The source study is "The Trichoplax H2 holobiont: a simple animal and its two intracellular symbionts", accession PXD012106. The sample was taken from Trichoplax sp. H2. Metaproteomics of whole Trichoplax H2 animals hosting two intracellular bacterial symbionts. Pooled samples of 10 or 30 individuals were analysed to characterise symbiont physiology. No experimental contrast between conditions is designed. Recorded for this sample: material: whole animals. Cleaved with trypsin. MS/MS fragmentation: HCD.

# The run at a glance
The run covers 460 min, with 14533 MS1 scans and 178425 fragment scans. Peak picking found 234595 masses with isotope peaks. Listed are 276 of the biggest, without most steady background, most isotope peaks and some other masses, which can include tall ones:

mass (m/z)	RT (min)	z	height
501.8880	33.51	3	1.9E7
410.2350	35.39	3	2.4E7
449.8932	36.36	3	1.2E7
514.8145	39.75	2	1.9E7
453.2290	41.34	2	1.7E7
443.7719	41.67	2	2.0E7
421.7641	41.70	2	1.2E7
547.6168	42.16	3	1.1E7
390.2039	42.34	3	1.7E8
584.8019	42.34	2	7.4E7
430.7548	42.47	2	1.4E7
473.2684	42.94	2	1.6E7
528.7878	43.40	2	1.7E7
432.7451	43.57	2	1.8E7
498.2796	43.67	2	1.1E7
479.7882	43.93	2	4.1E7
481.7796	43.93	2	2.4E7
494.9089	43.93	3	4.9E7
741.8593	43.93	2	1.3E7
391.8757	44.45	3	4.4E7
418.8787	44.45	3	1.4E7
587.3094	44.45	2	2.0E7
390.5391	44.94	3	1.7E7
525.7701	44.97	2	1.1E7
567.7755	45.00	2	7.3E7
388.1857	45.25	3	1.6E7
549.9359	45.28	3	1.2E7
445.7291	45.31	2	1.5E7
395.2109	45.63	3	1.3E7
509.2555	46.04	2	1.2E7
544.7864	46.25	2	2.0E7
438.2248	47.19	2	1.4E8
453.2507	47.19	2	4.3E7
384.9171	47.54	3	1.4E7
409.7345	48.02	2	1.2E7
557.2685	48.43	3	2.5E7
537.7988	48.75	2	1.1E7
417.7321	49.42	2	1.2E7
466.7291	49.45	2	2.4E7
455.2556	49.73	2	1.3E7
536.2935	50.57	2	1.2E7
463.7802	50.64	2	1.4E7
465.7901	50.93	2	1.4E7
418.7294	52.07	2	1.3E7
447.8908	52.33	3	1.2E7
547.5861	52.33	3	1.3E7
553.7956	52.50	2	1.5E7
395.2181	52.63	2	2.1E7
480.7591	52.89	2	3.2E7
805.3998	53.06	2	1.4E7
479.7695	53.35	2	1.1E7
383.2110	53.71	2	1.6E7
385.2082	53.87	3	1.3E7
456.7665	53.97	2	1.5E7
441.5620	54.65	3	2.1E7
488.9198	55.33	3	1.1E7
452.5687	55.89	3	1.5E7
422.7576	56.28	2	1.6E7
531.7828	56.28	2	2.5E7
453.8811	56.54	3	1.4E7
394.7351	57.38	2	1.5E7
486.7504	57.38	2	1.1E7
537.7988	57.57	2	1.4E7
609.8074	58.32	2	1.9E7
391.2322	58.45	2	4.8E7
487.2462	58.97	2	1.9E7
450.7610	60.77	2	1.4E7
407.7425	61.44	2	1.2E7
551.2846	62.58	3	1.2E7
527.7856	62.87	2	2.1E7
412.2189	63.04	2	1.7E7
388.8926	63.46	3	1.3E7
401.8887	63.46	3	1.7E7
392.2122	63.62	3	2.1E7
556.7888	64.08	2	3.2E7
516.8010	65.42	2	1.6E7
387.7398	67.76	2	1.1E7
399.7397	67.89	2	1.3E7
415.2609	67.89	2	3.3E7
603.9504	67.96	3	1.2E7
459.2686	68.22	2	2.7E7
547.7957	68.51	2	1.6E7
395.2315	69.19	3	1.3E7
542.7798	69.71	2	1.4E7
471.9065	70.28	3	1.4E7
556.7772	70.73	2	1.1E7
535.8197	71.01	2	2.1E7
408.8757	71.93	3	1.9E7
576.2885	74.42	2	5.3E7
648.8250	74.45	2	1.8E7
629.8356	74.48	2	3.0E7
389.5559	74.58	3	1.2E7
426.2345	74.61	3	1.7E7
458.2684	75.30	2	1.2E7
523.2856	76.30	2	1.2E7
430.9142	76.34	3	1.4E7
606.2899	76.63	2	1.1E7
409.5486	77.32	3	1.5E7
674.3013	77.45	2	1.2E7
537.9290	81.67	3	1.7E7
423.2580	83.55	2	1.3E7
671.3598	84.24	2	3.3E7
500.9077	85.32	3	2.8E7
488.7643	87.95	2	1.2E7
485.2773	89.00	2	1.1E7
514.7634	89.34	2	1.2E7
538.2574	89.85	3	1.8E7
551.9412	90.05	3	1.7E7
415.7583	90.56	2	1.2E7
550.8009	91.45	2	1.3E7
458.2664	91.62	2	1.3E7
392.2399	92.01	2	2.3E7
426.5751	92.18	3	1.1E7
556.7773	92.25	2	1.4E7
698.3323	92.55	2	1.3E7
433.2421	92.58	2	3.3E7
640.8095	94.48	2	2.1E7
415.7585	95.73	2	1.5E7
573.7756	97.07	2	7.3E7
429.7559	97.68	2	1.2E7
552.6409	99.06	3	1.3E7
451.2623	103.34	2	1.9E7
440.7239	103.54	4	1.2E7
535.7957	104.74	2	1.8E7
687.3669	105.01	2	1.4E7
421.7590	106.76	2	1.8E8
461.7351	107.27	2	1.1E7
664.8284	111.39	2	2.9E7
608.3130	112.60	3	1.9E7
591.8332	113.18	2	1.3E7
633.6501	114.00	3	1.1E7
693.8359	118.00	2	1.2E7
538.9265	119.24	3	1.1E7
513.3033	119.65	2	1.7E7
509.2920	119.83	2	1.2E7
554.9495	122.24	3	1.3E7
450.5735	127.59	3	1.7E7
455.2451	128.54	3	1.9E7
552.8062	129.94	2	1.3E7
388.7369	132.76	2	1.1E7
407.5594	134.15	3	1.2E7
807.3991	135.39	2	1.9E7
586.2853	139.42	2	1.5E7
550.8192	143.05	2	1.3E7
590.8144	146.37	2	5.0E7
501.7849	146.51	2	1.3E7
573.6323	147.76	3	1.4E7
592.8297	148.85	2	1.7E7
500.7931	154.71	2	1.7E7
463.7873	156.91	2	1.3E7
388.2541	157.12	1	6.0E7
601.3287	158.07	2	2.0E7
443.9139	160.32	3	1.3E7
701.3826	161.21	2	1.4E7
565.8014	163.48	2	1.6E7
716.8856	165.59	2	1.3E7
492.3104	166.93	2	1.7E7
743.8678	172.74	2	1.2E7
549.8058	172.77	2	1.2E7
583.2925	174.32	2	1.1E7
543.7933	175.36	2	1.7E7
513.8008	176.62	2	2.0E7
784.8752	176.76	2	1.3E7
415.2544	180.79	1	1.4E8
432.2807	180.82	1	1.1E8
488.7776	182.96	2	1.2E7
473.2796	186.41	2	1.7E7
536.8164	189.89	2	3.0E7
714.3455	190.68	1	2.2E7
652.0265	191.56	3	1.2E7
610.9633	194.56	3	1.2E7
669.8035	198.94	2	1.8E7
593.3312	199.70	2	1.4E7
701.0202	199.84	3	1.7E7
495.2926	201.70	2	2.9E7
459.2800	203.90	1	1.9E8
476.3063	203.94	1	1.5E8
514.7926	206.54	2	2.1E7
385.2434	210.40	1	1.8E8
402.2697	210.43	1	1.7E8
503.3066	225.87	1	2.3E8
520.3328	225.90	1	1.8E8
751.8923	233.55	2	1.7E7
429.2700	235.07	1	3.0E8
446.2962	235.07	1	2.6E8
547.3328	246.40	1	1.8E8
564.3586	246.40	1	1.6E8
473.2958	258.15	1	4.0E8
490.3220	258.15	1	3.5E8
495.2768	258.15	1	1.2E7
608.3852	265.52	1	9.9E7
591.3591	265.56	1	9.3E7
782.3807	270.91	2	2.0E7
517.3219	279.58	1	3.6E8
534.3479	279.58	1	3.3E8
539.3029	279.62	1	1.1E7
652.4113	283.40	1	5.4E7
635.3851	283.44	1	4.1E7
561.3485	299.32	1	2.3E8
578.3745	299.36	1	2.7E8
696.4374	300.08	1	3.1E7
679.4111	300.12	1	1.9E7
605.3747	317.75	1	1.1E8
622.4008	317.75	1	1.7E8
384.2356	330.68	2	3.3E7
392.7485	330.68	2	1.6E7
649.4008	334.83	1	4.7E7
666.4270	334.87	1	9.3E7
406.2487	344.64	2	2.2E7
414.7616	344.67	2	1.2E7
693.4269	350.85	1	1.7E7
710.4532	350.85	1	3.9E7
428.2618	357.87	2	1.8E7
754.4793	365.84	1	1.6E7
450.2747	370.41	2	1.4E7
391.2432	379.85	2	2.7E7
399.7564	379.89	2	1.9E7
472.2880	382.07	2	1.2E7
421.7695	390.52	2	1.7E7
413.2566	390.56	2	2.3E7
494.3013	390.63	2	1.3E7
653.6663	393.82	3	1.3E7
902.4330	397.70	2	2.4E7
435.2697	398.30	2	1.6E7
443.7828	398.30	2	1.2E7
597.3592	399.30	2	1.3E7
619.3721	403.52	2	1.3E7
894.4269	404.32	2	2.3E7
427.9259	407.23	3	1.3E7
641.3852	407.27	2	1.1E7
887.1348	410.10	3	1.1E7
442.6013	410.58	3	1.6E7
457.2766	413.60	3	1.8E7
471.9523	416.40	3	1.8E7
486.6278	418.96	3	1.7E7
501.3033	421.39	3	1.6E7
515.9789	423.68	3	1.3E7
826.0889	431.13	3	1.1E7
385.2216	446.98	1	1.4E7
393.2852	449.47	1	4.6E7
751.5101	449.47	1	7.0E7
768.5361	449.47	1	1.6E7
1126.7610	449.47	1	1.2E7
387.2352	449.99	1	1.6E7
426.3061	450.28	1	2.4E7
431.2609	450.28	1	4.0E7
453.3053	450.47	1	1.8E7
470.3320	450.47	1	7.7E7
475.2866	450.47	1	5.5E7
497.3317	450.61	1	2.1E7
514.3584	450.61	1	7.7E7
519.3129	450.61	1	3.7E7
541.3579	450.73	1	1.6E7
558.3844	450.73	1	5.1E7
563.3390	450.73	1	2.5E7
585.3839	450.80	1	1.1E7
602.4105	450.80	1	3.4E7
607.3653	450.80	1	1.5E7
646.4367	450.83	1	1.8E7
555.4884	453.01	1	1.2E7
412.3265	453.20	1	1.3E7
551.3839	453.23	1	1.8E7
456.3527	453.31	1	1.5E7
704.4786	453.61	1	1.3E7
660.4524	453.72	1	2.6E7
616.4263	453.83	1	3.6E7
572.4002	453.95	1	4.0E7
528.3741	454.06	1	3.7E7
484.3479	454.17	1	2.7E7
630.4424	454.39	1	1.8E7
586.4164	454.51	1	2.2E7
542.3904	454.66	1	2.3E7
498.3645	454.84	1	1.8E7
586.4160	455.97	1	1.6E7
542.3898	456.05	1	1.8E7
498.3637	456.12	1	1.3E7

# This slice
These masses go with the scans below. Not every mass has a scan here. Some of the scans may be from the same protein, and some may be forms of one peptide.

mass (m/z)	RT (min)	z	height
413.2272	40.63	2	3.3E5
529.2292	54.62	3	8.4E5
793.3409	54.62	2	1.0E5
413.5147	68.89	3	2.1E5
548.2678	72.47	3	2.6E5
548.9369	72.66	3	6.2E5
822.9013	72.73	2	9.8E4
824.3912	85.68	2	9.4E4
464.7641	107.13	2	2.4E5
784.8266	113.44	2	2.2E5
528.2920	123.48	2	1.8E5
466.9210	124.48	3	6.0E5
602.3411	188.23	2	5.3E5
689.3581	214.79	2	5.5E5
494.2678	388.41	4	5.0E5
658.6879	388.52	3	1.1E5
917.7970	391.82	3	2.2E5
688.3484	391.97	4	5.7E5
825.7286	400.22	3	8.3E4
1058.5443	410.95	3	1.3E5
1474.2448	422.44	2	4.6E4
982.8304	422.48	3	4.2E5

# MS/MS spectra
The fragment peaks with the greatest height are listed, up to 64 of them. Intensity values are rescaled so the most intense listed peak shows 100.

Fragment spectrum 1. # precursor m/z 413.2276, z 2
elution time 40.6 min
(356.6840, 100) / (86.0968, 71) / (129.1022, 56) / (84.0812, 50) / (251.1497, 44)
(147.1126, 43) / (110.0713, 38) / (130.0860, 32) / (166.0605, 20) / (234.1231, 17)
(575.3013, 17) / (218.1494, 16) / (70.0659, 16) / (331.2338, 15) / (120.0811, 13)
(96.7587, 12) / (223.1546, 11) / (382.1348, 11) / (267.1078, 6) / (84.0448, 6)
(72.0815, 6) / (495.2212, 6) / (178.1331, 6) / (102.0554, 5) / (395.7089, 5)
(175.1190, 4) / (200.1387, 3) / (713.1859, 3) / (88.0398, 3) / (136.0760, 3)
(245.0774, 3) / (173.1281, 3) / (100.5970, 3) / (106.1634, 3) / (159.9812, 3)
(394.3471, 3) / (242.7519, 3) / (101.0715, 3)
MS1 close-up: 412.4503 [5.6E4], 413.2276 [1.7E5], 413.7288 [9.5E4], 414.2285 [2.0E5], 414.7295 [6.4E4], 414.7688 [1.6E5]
Explained peaks: y1 +K 147.1126, y2 +A 218.1494, y3 +I 331.2338, y5 +ED 575.3013, y6++ +H 356.6840, b2 +LH 251.1497, b4 +ED 495.2212, y1-H2O 129.1022, y1-NH3 130.0860, y2-H2O 200.1387, a2 223.1546, internal-ED 245.0774, internal-HE 267.1078, internal-HED 382.1348, E-H2O immonium 84.0448, K-NH3 immonium 84.0812, L/I immonium 86.0968, D immonium 88.0398, E immonium 102.0554, H immonium 110.0713
Proposed peptides:
* LHEDIAK 90%
Source protein: Fatty acid synthase (TRIADDRAFT_31339, B3S912, Trichoplax adhaerens)

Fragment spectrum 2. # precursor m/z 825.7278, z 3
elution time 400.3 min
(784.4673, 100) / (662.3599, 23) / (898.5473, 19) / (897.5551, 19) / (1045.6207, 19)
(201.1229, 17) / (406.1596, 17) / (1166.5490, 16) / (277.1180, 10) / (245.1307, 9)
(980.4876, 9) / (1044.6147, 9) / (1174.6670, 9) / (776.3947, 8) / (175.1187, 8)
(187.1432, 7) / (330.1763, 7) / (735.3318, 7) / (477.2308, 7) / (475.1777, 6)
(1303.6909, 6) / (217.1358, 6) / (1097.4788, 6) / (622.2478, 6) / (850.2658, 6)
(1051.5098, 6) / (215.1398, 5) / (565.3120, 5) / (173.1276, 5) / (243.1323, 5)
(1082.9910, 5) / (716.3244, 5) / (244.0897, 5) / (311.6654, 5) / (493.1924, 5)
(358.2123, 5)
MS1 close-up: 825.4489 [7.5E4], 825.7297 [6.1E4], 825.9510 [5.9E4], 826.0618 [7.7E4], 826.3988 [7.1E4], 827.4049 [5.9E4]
Explained peaks: y1 +R 175.1187, y4 +YNL 565.3120, y5 +P 662.3599, y6 +N 776.3947, y8 +GF 980.4876, y10 +DA 1166.5490, b2 +ML 245.1307, b3 +L 358.2123, b9 1097.4788, b6-H2O 716.3244, a2 217.1358, internal-DAG 244.0897, internal-YEAI 477.2308
Proposed peptides:
* MLLEC(cam)SYEAIVDAGFNPYNLR 90%
Source protein: a variant or close relative of Fatty acid synthase (TRIADDRAFT_31339, B3S912, Trichoplax adhaerens)

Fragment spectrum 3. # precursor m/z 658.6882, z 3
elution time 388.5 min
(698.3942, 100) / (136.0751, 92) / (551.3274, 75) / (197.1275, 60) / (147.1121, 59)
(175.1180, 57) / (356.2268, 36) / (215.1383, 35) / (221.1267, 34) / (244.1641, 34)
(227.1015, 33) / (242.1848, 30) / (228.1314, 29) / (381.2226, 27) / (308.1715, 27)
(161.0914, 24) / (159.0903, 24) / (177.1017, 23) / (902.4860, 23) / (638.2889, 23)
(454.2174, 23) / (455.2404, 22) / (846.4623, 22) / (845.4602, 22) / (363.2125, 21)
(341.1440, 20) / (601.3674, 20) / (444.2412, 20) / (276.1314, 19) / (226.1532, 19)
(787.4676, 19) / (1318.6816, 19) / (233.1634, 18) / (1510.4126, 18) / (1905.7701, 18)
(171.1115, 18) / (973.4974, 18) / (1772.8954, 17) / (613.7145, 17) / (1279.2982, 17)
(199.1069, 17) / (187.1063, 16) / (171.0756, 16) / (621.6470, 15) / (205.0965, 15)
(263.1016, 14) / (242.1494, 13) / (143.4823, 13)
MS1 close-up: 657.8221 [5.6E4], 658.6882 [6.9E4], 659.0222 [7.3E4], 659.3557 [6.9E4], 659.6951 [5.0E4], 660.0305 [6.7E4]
Explained peaks: y1 +K 147.1121, y2 +P 244.1641, y3 +H 381.2226, y5 +GI 551.3274, y6 +F 698.3942, y7 +F 845.4602, b2 +LK 242.1848, b3 +N 356.2268, y2-H2O 226.1532, y3-H2O 363.2125, internal-GIH 308.1715, internal-NPE 341.1440, internal-FGIH 455.2404, y7 13C 846.4623
Proposed peptides:
* LKNPELFDATFFGIHPK 99%
Source protein: Fatty acid synthase (TRIADDRAFT_31339, B3S912, Trichoplax adhaerens)

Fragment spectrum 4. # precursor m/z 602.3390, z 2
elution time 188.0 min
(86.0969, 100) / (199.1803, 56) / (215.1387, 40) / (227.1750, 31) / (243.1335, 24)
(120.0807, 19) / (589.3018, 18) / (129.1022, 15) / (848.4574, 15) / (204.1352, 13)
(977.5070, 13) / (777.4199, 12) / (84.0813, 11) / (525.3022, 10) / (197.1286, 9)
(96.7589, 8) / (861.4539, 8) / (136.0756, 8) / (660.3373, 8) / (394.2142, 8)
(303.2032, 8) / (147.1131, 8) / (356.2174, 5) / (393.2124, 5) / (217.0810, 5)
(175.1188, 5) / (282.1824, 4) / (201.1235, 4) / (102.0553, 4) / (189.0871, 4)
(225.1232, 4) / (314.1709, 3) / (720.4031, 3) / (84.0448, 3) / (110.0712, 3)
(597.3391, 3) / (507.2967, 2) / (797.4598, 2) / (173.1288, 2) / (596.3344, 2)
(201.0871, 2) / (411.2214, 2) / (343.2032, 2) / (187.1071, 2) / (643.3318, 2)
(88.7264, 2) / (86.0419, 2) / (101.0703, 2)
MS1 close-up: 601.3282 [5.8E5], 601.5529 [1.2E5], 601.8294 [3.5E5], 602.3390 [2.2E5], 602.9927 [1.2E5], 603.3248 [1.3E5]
Explained peaks: y1 +K 147.1131, y2 +G 204.1352, y3 +V 303.2032, y7 720.4031, y8 +G 777.4199, y9 +A 848.4574, y10 +E 977.5070, b2 +IL 227.1750, b3 +E 356.2174, y1-H2O 129.1022, y2-NH3 187.1071, a2 199.1803, internal-EA 201.0871, internal-LE-CO 215.1387, internal-LE-H2O 225.1232, internal-LE 243.1335, internal-LEA 314.1709, E-H2O immonium 84.0448, K-NH3 immonium 84.0813, L/I immonium 86.0969, E immonium 102.0553, F immonium 120.0807
Proposed peptides:
* ILEAGGFNVVGK 99%
Source protein: Fatty acid synthase (TRIADDRAFT_31339, B3S912, Trichoplax adhaerens)

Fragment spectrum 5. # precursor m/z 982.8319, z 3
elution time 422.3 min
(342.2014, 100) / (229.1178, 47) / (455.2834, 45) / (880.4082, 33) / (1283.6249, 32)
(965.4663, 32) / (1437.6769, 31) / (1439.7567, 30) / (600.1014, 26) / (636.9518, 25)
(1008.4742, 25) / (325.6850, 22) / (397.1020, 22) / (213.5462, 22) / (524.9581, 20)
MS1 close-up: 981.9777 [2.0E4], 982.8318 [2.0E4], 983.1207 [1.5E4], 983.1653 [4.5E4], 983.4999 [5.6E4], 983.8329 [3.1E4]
Explained peaks: y7 880.4082, y8 +Q 1008.4742, y12 1437.6769, b2 +EV 229.1178, b3 +L 342.2014, b4 +L 455.2834
Proposed peptides:
* EVLLPTGLDVMDLLLNSDQDTFENVR 60%
Source protein: a variant or close relative of Fatty acid synthase (TRIADDRAFT_31339, B3S912, Trichoplax adhaerens), if the peptide is right

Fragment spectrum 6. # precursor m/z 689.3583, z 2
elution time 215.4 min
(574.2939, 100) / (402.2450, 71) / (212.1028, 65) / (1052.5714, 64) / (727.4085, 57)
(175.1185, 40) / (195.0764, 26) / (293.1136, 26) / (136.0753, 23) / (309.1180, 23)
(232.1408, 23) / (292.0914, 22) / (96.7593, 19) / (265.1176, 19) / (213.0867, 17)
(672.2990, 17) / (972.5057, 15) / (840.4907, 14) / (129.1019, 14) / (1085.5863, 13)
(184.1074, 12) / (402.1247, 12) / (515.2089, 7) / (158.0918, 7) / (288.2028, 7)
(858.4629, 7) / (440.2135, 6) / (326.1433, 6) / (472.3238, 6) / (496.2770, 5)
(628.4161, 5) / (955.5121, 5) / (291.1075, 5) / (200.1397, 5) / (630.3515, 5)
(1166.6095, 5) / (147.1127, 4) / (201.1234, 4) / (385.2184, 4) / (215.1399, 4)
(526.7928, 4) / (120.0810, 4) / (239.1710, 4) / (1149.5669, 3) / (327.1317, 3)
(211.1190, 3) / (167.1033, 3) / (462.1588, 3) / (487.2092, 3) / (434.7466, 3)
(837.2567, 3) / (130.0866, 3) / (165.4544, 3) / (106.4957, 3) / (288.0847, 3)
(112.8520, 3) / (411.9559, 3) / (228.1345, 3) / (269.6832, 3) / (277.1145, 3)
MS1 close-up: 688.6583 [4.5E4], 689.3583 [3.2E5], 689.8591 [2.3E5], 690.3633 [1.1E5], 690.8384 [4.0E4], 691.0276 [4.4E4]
Explained peaks: y1 +R 175.1185, y2 +G 232.1408, y6 630.3515, y7 +P 727.4085, y8 +I 840.4907, y9 +D 955.5121, y10 +P 1052.5714, y10++ 526.7928, y11 +N 1166.6095, b2 +NP 212.1028, b3 +N 326.1433, y1-NH3 158.0918, y11-NH3 1149.5669, b2-NH3 195.0764, b3-NH3 309.1180, a2 184.1074, internal-PD 213.0867, internal-NPD 327.1317, internal-NPDI 440.2135, internal-PGLLD 496.2770
Proposed peptides:
* NPNPDIPGLLDGR 99%
Source protein: Fatty acid synthase (TRIADDRAFT_31339, B3S912, Trichoplax adhaerens)

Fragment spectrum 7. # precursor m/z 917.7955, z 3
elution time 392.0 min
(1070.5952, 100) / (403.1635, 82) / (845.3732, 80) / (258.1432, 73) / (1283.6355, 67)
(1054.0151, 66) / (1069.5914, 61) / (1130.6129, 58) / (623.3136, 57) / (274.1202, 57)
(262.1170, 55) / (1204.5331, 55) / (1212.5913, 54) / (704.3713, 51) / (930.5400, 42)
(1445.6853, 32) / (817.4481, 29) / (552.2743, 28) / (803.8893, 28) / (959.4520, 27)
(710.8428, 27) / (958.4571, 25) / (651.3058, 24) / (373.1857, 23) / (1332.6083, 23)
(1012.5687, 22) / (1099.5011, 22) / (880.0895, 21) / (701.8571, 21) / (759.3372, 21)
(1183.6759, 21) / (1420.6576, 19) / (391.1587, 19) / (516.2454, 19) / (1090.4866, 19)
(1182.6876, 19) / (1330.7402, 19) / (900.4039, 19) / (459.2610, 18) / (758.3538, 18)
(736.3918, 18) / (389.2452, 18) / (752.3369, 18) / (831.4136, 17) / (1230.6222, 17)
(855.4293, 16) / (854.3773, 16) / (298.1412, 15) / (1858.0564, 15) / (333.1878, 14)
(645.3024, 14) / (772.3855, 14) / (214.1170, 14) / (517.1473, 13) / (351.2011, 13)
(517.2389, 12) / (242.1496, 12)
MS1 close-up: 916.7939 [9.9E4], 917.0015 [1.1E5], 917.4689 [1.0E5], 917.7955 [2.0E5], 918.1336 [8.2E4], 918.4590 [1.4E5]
Explained peaks: y3 +NKK 389.2452, y5 +WE 704.3713, y6 +L 817.4481, y7 +I 930.5400, y9 +AE 1130.6129, y18++ 1054.0151, b2 +IC(cam) 274.1202, b3 +E 403.1635, b4 +L 516.2454, y14-H2O++ 831.4136, y21-NH3++ 1230.6222, b13-H2O++ 752.3369, b17-H2O++ 958.4571, internal-SVA 258.1432
Proposed peptides:
* IC(cam)ELKPDNTFSESVAEILWENKK selected as M+1 90%
Source protein: Fatty acid synthase (TRIADDRAFT_31339, B3S912, Trichoplax adhaerens)

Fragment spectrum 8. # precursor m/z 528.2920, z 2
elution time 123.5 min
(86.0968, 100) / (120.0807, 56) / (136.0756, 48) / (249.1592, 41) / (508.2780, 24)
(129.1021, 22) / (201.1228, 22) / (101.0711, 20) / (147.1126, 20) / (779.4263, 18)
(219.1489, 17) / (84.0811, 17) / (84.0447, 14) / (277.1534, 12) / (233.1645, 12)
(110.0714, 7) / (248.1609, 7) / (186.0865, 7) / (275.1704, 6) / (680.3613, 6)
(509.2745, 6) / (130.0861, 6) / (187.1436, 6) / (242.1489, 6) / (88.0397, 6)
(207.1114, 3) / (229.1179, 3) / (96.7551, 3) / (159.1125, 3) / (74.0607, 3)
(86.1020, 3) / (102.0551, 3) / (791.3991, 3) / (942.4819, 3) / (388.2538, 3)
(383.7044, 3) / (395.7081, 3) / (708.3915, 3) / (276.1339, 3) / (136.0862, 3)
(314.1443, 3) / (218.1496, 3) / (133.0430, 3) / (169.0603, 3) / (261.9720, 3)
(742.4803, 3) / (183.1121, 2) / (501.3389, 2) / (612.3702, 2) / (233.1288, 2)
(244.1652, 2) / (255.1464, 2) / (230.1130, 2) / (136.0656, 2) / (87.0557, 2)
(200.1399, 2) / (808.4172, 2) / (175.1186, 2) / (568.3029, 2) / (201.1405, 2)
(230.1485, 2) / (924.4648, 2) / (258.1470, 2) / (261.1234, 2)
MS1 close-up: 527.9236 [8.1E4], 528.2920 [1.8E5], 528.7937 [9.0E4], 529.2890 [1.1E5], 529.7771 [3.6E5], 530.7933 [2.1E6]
Explained peaks: y1 +K 147.1126, y2 +T 248.1609, y4 +PY 508.2780, y6 +TV 708.3915, y7 +A 779.4263, y8 +Y 942.4819, b2 +IY 277.1534, b7 808.4172, y1-H2O 129.1021, y1-NH3 130.0861, y2-H2O 230.1485, y8-H2O 924.4648, a2 249.1592, internal-TV-H2O 183.1121, internal-TV 201.1228, internal-PY-CO 233.1288, internal-PY 261.1234, T immonium 74.0607, K-NH3 immonium 84.0811, L/I immonium 86.0968, Y immonium 136.0756
Proposed peptides:
* IYATVPYTK 99%
Source protein: Fatty acid synthase (TRIADDRAFT_31339, B3S912, Trichoplax adhaerens)

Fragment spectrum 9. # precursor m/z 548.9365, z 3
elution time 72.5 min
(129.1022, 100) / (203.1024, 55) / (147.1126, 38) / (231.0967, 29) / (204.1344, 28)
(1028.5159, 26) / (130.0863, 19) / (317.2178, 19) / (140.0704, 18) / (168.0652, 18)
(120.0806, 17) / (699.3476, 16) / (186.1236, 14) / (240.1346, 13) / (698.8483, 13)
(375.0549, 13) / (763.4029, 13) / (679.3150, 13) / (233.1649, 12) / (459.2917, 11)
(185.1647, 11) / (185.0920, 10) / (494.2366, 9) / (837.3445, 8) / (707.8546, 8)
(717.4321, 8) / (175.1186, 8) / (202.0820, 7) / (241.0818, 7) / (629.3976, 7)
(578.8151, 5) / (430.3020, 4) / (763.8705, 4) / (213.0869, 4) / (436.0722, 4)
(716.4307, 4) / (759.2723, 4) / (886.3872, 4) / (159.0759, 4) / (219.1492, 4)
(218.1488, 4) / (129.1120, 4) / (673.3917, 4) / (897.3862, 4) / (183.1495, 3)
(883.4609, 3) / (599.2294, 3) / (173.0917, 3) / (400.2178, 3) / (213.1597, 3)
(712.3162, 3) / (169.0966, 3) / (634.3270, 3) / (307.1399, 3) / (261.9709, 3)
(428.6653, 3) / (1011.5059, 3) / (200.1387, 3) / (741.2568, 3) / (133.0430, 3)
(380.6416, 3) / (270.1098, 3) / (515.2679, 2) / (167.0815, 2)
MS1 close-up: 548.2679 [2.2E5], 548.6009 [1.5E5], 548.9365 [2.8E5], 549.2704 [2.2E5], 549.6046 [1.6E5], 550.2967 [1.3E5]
Explained peaks: y1 +K 147.1126, y2 +A 218.1488, y3 +V 317.2178, y5 +AA 459.2917, y7 +GL 629.3976, y8 +S 716.4307, b2 +SN 202.0820, b7 759.2723, b8++ +P 428.6653, y1-H2O 129.1022, y1-NH3 130.0863, y2-H2O 200.1387, b7-H2O 741.2568, y8 13C 717.4321
Proposed peptides:
* SNM(ox)GHSEPASGLAAVAK selected as M+2 99%
Source protein: Fatty acid synthase (TRIADDRAFT_31339, B3S912, Trichoplax adhaerens)

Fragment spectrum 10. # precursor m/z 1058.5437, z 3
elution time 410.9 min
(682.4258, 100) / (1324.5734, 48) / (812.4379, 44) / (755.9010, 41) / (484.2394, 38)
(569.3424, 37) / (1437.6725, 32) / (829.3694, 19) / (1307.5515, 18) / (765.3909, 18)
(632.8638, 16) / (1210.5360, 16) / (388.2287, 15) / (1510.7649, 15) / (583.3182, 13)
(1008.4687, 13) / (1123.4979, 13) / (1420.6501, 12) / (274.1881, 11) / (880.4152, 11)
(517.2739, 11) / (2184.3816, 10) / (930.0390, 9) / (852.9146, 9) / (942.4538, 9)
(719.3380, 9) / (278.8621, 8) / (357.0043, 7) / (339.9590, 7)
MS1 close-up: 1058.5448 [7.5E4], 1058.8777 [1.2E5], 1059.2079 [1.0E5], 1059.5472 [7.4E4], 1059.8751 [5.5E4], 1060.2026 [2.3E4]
Explained peaks: y2 +VR 274.1881, y3 +N 388.2287, y4 +E 517.2739, y6 +TF 765.3909, y7 +D 880.4152, y8 +Q 1008.4687, y9 +D 1123.4979, y10 +S 1210.5360, y11 +N 1324.5734, y12 +L 1437.6725, y12++ 719.3380, b5 569.3424, b6 +L 682.4258, b12++ 632.8638, b14 +MD 1510.7649, b14++ 755.9010, b15++ +L 812.4379, y11-NH3 1307.5515, y12-NH3 1420.6501, internal-PTGLD 484.2394
Proposed peptides:
* AREVLLPTGLDVMDLLLNSDQDTFENVR 99%
Source protein: a variant or close relative of Fatty acid synthase (TRIADDRAFT_31339, B3S912, Trichoplax adhaerens)

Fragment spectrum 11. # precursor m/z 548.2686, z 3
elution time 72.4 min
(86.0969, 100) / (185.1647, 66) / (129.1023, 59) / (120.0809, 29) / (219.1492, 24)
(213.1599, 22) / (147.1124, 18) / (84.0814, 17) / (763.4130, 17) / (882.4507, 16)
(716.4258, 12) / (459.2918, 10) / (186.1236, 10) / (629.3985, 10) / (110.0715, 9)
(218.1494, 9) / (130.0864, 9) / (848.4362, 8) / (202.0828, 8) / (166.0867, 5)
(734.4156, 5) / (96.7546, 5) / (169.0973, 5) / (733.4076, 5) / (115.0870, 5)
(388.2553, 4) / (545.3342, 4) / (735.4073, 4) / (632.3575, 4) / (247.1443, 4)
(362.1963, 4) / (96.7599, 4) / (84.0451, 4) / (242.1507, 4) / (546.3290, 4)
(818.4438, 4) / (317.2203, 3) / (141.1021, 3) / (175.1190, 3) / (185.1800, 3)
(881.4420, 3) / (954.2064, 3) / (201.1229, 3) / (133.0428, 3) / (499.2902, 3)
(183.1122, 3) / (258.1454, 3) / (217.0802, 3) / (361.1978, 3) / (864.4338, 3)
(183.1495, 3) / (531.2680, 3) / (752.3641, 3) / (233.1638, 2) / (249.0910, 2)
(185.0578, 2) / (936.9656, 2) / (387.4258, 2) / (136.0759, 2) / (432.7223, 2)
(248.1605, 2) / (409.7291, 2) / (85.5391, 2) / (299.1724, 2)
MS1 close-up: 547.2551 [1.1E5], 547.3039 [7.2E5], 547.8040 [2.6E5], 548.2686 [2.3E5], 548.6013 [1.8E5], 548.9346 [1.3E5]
Explained peaks: y1 +K 147.1124, y2 +A 218.1494, y3 +V 317.2203, y4 +A 388.2553, y5 +A 459.2918, y7 +GL 629.3985, y8 +S 716.4258, b2 +SN 202.0828, y1-H2O 129.1023, y1-NH3 130.0864, y2-NH3 201.1229, b2-NH3 185.0578, internal-GLA 242.1507, internal-SGL 258.1454, E-H2O immonium 84.0451, K-NH3 immonium 84.0814, L/I immonium 86.0969, H immonium 110.0715
Proposed peptides:
* SNM(ox)GHSEPASGLAAVAK 99%
Source protein: Fatty acid synthase (TRIADDRAFT_31339, B3S912, Trichoplax adhaerens)

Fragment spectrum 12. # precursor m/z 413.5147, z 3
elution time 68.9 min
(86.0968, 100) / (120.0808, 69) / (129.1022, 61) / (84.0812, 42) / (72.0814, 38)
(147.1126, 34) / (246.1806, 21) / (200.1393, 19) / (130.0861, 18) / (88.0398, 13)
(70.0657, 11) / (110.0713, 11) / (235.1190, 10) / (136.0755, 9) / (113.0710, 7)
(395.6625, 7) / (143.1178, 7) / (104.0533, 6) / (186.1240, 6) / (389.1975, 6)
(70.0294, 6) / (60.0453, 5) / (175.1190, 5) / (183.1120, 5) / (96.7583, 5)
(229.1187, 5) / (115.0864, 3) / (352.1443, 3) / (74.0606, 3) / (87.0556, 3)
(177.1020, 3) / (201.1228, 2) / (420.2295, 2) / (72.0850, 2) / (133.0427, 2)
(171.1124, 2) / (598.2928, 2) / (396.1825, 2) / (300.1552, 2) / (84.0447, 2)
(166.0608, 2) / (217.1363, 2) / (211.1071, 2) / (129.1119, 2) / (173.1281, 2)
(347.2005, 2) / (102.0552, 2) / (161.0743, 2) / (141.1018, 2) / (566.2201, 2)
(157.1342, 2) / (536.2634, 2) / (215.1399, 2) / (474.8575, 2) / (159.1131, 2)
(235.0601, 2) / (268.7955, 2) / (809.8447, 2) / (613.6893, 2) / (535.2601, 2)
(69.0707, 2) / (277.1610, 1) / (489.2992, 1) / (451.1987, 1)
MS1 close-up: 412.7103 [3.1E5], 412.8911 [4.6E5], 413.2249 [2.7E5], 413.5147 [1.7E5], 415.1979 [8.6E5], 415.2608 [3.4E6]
Explained peaks: y1 +K 147.1126, y1++ 74.0606, y4 +GSC(cam) 451.1987, y5 +D 566.2201, y6++ +H 352.1443, y7++ +S 395.6625, b5 536.2634, y1-H2O 129.1022, y1-NH3 130.0861, a2 177.1020, internal-LS-CO 173.1281, internal-LS-H2O 183.1120, internal-LS 201.1228, S immonium 60.0453, K-NH3 immonium 84.0812, L/I immonium 86.0968, D immonium 88.0398, M immonium 104.0533, H immonium 110.0713, F immonium 120.0808, C(cam) immonium 133.0427
Proposed peptides:
* FGMLSHDGSC(cam)K 95%
Source protein: Fatty acid synthase (TRIADDRAFT_31339, B3S912, Trichoplax adhaerens)

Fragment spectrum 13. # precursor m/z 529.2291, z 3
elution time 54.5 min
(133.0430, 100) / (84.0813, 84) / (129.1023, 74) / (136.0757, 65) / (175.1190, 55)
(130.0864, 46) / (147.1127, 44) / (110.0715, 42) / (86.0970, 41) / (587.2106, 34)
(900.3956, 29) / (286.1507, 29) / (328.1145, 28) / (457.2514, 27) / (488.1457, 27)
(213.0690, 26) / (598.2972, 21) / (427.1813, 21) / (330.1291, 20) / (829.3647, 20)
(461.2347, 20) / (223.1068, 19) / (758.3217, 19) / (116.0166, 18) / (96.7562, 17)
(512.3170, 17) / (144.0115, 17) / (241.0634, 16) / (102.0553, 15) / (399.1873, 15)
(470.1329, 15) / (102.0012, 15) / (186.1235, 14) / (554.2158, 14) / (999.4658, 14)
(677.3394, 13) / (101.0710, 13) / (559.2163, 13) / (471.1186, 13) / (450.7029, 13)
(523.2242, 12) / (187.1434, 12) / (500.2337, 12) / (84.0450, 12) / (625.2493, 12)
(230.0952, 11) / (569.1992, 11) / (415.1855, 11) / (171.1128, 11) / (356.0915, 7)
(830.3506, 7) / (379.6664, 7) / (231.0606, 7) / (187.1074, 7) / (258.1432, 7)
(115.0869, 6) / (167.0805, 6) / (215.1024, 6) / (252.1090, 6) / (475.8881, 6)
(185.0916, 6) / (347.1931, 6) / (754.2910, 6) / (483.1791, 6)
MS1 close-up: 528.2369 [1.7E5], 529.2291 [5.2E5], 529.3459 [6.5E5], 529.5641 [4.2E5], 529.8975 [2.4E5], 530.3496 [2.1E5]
Explained peaks: y1 +K 147.1127, y3 +AE 347.1931, y4 +N 461.2347, y5 +H 598.2972, y6 +C(cam) 758.3217, y6++ 379.6664, y7 +A 829.3647, y7++ 415.1855, y8 +A 900.3956, y8++ 450.7029, y9 +V 999.4658, y9++ 500.2337, y13+++ 475.8881, b4 488.1457, b5 +V 587.2106, y1-H2O 129.1023, y1-NH3 130.0864, y2-H2O 258.1432, b4-H2O 470.1329, b5-H2O 569.1992, b10-H2O++ 554.2158, a1 133.0430, a2 230.0952, a5 559.2163, prec-H2O+++ 523.2242, internal-PDD 328.1145, internal-DDV 330.1291, internal-PDDV 427.1813, internal-AC(cam)HN 483.1791, E-H2O immonium 84.0450, K-NH3 immonium 84.0813, E immonium 102.0553, H immonium 110.0715
Proposed peptides:
* C(cam)PDDVVAAC(cam)HNAEK 99%
Source protein: Fatty acid synthase (TRIADDRAFT_31339, B3S912, Trichoplax adhaerens)

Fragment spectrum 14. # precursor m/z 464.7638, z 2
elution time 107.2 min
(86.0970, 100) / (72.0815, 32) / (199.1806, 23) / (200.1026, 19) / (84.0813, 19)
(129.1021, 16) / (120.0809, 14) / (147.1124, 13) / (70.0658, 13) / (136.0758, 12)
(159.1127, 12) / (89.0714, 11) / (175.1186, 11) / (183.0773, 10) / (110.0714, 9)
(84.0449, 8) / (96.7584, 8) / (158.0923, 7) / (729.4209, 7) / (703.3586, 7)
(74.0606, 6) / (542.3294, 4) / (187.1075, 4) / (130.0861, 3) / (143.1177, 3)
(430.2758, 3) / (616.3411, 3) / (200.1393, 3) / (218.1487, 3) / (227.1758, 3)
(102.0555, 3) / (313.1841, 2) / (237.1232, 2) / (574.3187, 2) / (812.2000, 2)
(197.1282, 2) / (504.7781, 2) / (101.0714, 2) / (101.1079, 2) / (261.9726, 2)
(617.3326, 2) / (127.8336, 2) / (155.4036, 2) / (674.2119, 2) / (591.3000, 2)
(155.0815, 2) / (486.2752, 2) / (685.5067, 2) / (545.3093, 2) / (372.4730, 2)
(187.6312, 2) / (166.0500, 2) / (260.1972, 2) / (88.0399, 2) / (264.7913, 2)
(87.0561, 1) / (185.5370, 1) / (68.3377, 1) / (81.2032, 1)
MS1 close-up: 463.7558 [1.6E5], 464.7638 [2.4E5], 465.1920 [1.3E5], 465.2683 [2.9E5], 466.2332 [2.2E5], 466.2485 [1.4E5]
Explained peaks: y1 +R 175.1186, y4 +ALA 430.2758, y5 +D 545.3093, y6 +A 616.3411, y7 +L 729.4209, b2 +AQ 200.1026, b3 +L 313.1841, y1-NH3 158.0923, b2-NH3 183.0773, Q-NH3 immonium 84.0449, L/I immonium 86.0970, D immonium 88.0399, Q immonium 101.0714
Proposed peptides:
* AQLADALAR 99%
Source protein: Ubiquitin conjugation factor E4 A (TRIADDRAFT_60429, B3S870, Trichoplax adhaerens)

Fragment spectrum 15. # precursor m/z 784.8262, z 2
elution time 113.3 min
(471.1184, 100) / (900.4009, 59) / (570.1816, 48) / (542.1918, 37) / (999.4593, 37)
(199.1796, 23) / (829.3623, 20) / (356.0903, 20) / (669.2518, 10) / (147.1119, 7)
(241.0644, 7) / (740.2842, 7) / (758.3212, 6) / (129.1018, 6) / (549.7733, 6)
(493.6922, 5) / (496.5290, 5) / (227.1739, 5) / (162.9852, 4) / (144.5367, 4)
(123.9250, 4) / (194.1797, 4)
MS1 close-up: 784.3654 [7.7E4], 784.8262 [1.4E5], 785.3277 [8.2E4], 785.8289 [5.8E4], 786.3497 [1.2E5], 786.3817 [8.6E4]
Against scan 13, this peptide measures about 17.03 Da lighter. Shared peaks include that scan's y1, y6, y7, y8 and y9. Moved by the same mass: that scan's b4 to 471.1184, b5 to 570.1816.
Explained peaks: y1 +K 147.1119, y6 758.3212, y7 +A 829.3623, y8 +A 900.4009, y9 +V 999.4593, y10++ +V 549.7733, b2 +C(pyrocam)P 241.0644, b3 +D 356.0903, b4 +D 471.1184, b5 +V 570.1816, b6 +V 669.2518, b7 +A 740.2842, y1-H2O 129.1018, a5 542.1918
Proposed peptides:
* C(pyrocam)PDDVVAAC(cam)HNAEK 75%
Source protein: Fatty acid synthase (TRIADDRAFT_31339, B3S912, Trichoplax adhaerens), if the peptide is right

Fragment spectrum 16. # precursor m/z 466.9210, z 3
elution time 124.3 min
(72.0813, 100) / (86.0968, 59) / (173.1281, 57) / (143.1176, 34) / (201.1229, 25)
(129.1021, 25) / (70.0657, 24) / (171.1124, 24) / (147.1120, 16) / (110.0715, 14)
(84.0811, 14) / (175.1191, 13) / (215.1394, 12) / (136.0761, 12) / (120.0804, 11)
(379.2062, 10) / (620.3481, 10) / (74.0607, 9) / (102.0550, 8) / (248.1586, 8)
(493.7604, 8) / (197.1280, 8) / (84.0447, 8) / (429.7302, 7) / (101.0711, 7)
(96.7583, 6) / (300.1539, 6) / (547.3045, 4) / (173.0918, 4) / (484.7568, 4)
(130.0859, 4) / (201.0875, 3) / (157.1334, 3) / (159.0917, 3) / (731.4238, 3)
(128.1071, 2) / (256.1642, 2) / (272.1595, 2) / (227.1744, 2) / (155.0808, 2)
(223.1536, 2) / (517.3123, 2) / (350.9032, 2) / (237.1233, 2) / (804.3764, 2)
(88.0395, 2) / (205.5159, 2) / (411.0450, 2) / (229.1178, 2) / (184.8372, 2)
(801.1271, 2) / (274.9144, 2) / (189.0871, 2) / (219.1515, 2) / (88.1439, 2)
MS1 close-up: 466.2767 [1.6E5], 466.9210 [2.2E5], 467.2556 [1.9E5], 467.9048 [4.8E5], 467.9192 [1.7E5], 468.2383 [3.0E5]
Explained peaks: y1 +R 175.1191, y5 620.3481, y6++ +H 379.2062, y7++ +T 429.7302, y9++ +GA 493.7604, b2 +VA 171.1124, b3 +E 300.1539, y9-H2O++ 484.7568, a2 143.1176, a3 272.1595, internal-AT-H2O 155.0808, internal-AT 173.0918, internal-AE 201.0875, V immonium 72.0813, T immonium 74.0607, E-H2O immonium 84.0447, L/I immonium 86.0968, Q immonium 101.0711, E immonium 102.0550, H immonium 110.0715, F immonium 120.0804
Proposed peptides:
* VAEIGATHGQLFR 99%
Source protein: Fatty acid synthase (TRIADDRAFT_31339, B3S912, Trichoplax adhaerens)

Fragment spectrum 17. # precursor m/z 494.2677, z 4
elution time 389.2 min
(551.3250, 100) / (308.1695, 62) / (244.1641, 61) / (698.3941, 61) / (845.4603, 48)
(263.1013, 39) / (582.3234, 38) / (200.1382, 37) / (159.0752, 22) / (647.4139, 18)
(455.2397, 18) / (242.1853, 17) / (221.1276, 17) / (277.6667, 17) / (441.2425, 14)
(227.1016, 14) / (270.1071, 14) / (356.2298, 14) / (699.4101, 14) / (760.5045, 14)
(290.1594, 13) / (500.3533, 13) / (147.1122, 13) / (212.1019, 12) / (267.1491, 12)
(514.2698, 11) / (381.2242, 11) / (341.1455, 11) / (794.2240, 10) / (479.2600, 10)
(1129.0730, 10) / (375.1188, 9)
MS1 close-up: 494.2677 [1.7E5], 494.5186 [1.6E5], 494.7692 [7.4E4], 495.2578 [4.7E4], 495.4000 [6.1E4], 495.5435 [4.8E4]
Same neutral mass as scan 3, in a different charge state. Shared peaks include that scan's b2, b3, y1, y2, y3, y5, y6 and y7.
Explained peaks: y1 +K 147.1122, y2 +P 244.1641, y3 +H 381.2242, y5 +GI 551.3250, y6 +F 698.3941, y7 +F 845.4603, b2 +LK 242.1853, b3 +N 356.2298, b5 +PE 582.3234, b8++ +LFD 479.2600, internal-NP 212.1019, internal-PE 227.1016, internal-FD 263.1013, internal-GIH 308.1695, internal-NPE 341.1455, internal-FGIH 455.2397
Proposed peptides:
* LKNPELFDATFFGIHPK 99%
Source protein: Fatty acid synthase (TRIADDRAFT_31339, B3S912, Trichoplax adhaerens)

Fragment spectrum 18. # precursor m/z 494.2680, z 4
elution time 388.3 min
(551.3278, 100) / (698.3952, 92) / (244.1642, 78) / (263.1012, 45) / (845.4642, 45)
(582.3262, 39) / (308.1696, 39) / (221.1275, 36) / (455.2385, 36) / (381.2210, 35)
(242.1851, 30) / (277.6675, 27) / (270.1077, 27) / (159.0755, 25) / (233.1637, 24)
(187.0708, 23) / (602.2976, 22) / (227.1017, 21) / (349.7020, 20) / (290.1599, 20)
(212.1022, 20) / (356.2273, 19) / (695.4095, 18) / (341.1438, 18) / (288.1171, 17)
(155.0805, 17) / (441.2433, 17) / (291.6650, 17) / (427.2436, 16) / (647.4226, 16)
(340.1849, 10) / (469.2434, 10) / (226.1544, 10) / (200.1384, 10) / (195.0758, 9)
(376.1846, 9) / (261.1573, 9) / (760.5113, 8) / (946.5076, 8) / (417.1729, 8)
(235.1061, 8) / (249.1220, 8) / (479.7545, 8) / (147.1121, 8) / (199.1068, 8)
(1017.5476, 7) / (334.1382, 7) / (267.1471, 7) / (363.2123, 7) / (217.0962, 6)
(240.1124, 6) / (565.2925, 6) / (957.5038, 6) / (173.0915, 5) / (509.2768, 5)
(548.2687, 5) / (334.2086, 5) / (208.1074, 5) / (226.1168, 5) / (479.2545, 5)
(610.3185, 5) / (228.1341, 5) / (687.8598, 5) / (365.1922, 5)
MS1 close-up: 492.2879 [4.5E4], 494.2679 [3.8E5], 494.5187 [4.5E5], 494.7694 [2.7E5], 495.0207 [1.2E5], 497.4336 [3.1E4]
Same neutral mass as scan 3, at another charge and at about the same time. Shared peaks include scan 3's b2, b3, y1, y2, y3, y5, y6 and y7.
Explained peaks: y1 +K 147.1121, y2 +P 244.1642, y3 +H 381.2210, y5 +GI 551.3278, y6 +F 698.3952, y6++ 349.7020, y7 +F 845.4642, y8 +T 946.5076, y9 +A 1017.5476, y9++ 509.2768, b2 +LK 242.1851, b3 +N 356.2273, b5 +PE 582.3262, b5++ 291.6650, b6 +L 695.4095, b8 +FD 957.5038, b8++ 479.2545, b10++ +AT 565.2925, y2-H2O 226.1544, y3-H2O 363.2123, y12-H2O++ 687.8598, internal-AT-H2O 155.0805, internal-DA-CO 159.0755, internal-AT 173.0915, internal-DA 187.0708, internal-PE-CO 199.1068, internal-NP 212.1022, internal-TF-CO 221.1275, internal-PE 227.1017, internal-LF-CO 233.1637, internal-FD-CO 235.1061, internal-TF 249.1220, internal-LF 261.1573, internal-FD 263.1012, internal-DAT-H2O 270.1077, internal-DAT 288.1171, internal-GIH 308.1696, internal-FDA 334.1382, internal-PEL 340.1849, internal-NPE 341.1438, internal-LFD 376.1846, internal-FGIH 455.2385
Proposed peptides:
* LKNPELFDATFFGIHPK 99%
Source protein: Fatty acid synthase (TRIADDRAFT_31339, B3S912, Trichoplax adhaerens)

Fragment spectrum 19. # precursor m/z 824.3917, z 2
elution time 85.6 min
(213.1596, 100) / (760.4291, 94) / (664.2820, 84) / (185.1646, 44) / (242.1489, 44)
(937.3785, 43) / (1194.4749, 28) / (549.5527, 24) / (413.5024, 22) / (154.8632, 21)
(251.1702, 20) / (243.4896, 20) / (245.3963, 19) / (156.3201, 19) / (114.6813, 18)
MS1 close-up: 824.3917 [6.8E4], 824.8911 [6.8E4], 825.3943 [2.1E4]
Explained peaks: y5 664.2820, y8 +SAD 937.3785, y10 +EQ 1194.4749, b2 +LV 213.1596, a2 185.1646, internal-LQ 242.1489
Proposed peptides:
* LVLQEQSADNQC(cam)SR 90%
Source protein: Ubiquitin conjugation factor E4 A (TRIADDRAFT_60429, B3S870, Trichoplax adhaerens)

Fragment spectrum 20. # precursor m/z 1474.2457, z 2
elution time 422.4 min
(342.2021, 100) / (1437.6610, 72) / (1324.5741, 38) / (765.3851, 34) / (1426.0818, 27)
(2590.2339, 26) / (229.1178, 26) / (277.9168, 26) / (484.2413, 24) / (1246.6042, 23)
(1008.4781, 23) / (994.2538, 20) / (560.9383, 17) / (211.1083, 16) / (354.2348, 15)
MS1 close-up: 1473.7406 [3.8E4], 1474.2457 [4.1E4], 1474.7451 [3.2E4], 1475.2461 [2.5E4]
Explained peaks: y6 765.3851, y8 +QD 1008.4781, y11 +NSD 1324.5741, y12 +L 1437.6610, y22++ 1246.6042, b2 +EV 229.1178, b3 +L 342.2021, b2-H2O 211.1083, internal-PTGLD 484.2413
Proposed peptides:
* EVLLPTGLDVMDLLLNSDQDTFENVR selected as M+1 90%
Source protein: a variant or close relative of Fatty acid synthase (TRIADDRAFT_31339, B3S912, Trichoplax adhaerens)

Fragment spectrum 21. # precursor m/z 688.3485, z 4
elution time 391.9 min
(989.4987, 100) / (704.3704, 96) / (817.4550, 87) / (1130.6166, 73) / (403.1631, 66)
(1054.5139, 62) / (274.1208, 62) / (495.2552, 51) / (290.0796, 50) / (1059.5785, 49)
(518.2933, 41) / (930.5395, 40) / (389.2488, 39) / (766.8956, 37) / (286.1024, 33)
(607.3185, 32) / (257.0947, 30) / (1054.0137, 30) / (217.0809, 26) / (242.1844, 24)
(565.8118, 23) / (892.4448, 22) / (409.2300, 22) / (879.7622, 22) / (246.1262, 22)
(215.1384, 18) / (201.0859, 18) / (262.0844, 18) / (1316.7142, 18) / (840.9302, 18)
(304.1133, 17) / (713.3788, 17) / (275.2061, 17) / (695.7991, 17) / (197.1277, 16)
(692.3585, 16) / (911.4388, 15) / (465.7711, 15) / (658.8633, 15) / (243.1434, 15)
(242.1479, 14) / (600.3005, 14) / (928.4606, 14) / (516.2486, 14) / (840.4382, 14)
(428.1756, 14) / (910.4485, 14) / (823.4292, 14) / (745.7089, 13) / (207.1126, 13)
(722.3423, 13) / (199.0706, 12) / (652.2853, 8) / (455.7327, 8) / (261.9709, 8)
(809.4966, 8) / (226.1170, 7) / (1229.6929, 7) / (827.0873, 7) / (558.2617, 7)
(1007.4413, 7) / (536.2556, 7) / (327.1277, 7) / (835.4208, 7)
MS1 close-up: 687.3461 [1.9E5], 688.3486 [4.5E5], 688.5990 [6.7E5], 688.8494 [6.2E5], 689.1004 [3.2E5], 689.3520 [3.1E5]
Explained peaks: y2 +KK 275.2061, y3 +N 389.2488, y4 +E 518.2933, y5 +W 704.3704, y6 +L 817.4550, y6++ 409.2300, y7 +I 930.5395, y7++ 465.7711, y8 +E 1059.5785, y9 +A 1130.6166, y9++ 565.8118, y10 +V 1229.6929, y11 +S 1316.7142, y11++ 658.8633, y13++ +SE 766.8956, y14++ +F 840.4382, y18++ 1054.0137, y19+++ +K 745.7089, y22+++ +C(cam)EL 879.7622, b2 +IC(cam) 274.1208, b3 +E 403.1631, b4 +L 516.2486, b9++ 536.2556, a2 246.1262, internal-SE-H2O 199.0706, internal-AE 201.0859, internal-SE 217.0809, internal-LK 242.1844, internal-NK 243.1434, internal-C(cam)E-CO 262.0844, internal-SES-H2O 286.1024, internal-C(cam)E 290.0796, internal-SES 304.1133, internal-PDN 327.1277, internal-PDNT 428.1756, internal-WENK 558.2617, y18++ 13C 1054.5139
Proposed peptides:
* IC(cam)ELKPDNTFSESVAEILWENKK 99%
Source protein: Fatty acid synthase (TRIADDRAFT_31339, B3S912, Trichoplax adhaerens)

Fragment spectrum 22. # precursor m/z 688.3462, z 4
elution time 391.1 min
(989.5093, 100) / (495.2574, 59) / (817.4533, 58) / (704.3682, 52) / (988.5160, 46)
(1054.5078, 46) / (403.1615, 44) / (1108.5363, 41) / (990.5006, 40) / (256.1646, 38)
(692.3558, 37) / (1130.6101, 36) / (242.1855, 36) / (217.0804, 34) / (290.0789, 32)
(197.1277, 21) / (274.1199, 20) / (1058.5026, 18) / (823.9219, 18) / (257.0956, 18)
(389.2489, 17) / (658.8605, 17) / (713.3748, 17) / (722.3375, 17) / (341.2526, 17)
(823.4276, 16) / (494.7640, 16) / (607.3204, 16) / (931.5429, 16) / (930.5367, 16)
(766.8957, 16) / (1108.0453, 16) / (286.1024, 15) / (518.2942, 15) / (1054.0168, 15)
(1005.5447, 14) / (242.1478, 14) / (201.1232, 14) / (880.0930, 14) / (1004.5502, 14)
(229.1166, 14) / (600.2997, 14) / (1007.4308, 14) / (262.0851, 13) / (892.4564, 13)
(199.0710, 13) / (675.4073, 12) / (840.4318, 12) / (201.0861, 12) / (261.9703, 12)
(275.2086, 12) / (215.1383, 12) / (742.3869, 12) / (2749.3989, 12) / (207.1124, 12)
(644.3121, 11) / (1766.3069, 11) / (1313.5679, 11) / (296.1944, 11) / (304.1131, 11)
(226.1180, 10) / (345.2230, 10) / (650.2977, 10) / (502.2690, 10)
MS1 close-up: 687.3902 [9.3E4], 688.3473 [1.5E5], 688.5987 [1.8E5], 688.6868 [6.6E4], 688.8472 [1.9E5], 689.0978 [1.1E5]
The same precursor as scan 21. The peaks in common include scan 21's y5, y6, y7, y9, y11++, y13++, y14++ and y18++.
Explained peaks: y2 +KK 275.2086, y3 +N 389.2489, y4 +E 518.2942, y5 +W 704.3682, y6 +L 817.4533, y7 +I 930.5367, y9 +AE 1130.6101, y11++ +SV 658.8605, y13++ +SE 766.8957, y14++ +F 840.4318, y18++ 1054.0168, b2 +IC(cam) 274.1199, b3 +E 403.1615, b19-H2O++ 1108.0453, b19-NH3++ 1108.5363, internal-SES-H2O 286.1024, internal-SES 304.1131, y7 13C 931.5429
Proposed peptides:
* IC(cam)ELKPDNTFSESVAEILWENKK 99%
Source protein: Fatty acid synthase (TRIADDRAFT_31339, B3S912, Trichoplax adhaerens)

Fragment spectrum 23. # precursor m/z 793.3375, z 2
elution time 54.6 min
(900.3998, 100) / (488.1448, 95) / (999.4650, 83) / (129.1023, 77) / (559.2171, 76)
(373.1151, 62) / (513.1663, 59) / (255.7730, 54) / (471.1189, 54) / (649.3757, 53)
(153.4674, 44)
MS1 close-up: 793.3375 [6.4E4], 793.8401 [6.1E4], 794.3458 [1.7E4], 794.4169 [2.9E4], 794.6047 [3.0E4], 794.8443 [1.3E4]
The same neutral mass as scan 13, in a different charge state and at about the same time. Shared peaks include scan 13's b4, y8 and y9.
Explained peaks: y8 900.3998, y9 +V 999.4650, b3 +C(cam)PD 373.1151, b4 +D 488.1448, y1-H2O 129.1023
Proposed peptides:
* C(cam)PDDVVAAC(cam)HNAEK 90%
Source protein: Fatty acid synthase (TRIADDRAFT_31339, B3S912, Trichoplax adhaerens)

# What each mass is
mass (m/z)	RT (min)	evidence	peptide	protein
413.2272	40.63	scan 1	LHEDIAK	Fatty acid synthase (B3S912)
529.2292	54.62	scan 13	C(cam)PDDVVAAC(cam)HNAEK	Fatty acid synthase (B3S912)
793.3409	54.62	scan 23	C(cam)PDDVVAAC(cam)HNAEK	Fatty acid synthase (B3S912)
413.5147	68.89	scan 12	FGMLSHDGSC(cam)K	Fatty acid synthase (B3S912)
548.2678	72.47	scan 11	SNM(ox)GHSEPASGLAAVAK	Fatty acid synthase (B3S912)
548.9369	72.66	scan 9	SNM(ox)GHSEPASGLAAVAK selected as M+2	Fatty acid synthase (B3S912)
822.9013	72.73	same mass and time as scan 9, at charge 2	SNM(ox)GHSEPASGLAAVAK selected as M+2	Fatty acid synthase (B3S912)
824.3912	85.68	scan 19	LVLQEQSADNQC(cam)SR	Ubiquitin conjugation factor E4 A (B3S870)
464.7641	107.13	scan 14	AQLADALAR	Ubiquitin conjugation factor E4 A (B3S870)
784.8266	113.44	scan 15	C(pyrocam)PDDVVAAC(cam)HNAEK (uncertain)	Fatty acid synthase (B3S912), if the peptide is right
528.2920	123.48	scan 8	IYATVPYTK	Fatty acid synthase (B3S912)
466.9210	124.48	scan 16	VAEIGATHGQLFR	Fatty acid synthase (B3S912)
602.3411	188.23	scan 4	ILEAGGFNVVGK	Fatty acid synthase (B3S912)
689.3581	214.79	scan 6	NPNPDIPGLLDGR	Fatty acid synthase (B3S912)
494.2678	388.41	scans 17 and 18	LKNPELFDATFFGIHPK	Fatty acid synthase (B3S912)
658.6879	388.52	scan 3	LKNPELFDATFFGIHPK	Fatty acid synthase (B3S912)
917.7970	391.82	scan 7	IC(cam)ELKPDNTFSESVAEILWENKK selected as M+1	Fatty acid synthase (B3S912)
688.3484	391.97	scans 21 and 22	IC(cam)ELKPDNTFSESVAEILWENKK	Fatty acid synthase (B3S912)
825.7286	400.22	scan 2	MLLEC(cam)SYEAIVDAGFNPYNLR	a variant or close relative of Fatty acid synthase (B3S912)
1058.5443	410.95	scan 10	AREVLLPTGLDVMDLLLNSDQDTFENVR	a variant or close relative of Fatty acid synthase (B3S912)
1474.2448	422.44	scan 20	EVLLPTGLDVMDLLLNSDQDTFENVR selected as M+1	a variant or close relative of Fatty acid synthase (B3S912)
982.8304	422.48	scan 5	EVLLPTGLDVMDLLLNSDQDTFENVR (uncertain)	a variant or close relative of Fatty acid synthase (B3S912), if the peptide is right

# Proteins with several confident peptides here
- Scans 1, 2, 3, 4, 6, 7, 8, 9, 10, 11, 12, 13, 16, 17, 18, 20, 21, 22 and 23: 13 peptides of Fatty acid synthase (TRIADDRAFT_31339, B3S912, Trichoplax adhaerens) or of its close relatives. Scans 5 and 15 may belong here too.
- Scans 14 and 19: 2 peptides of Ubiquitin conjugation factor E4 A (TRIADDRAFT_60429, B3S870, Trichoplax adhaerens). These scans cover residues 211-224 and 651-659 of its 1029 residues.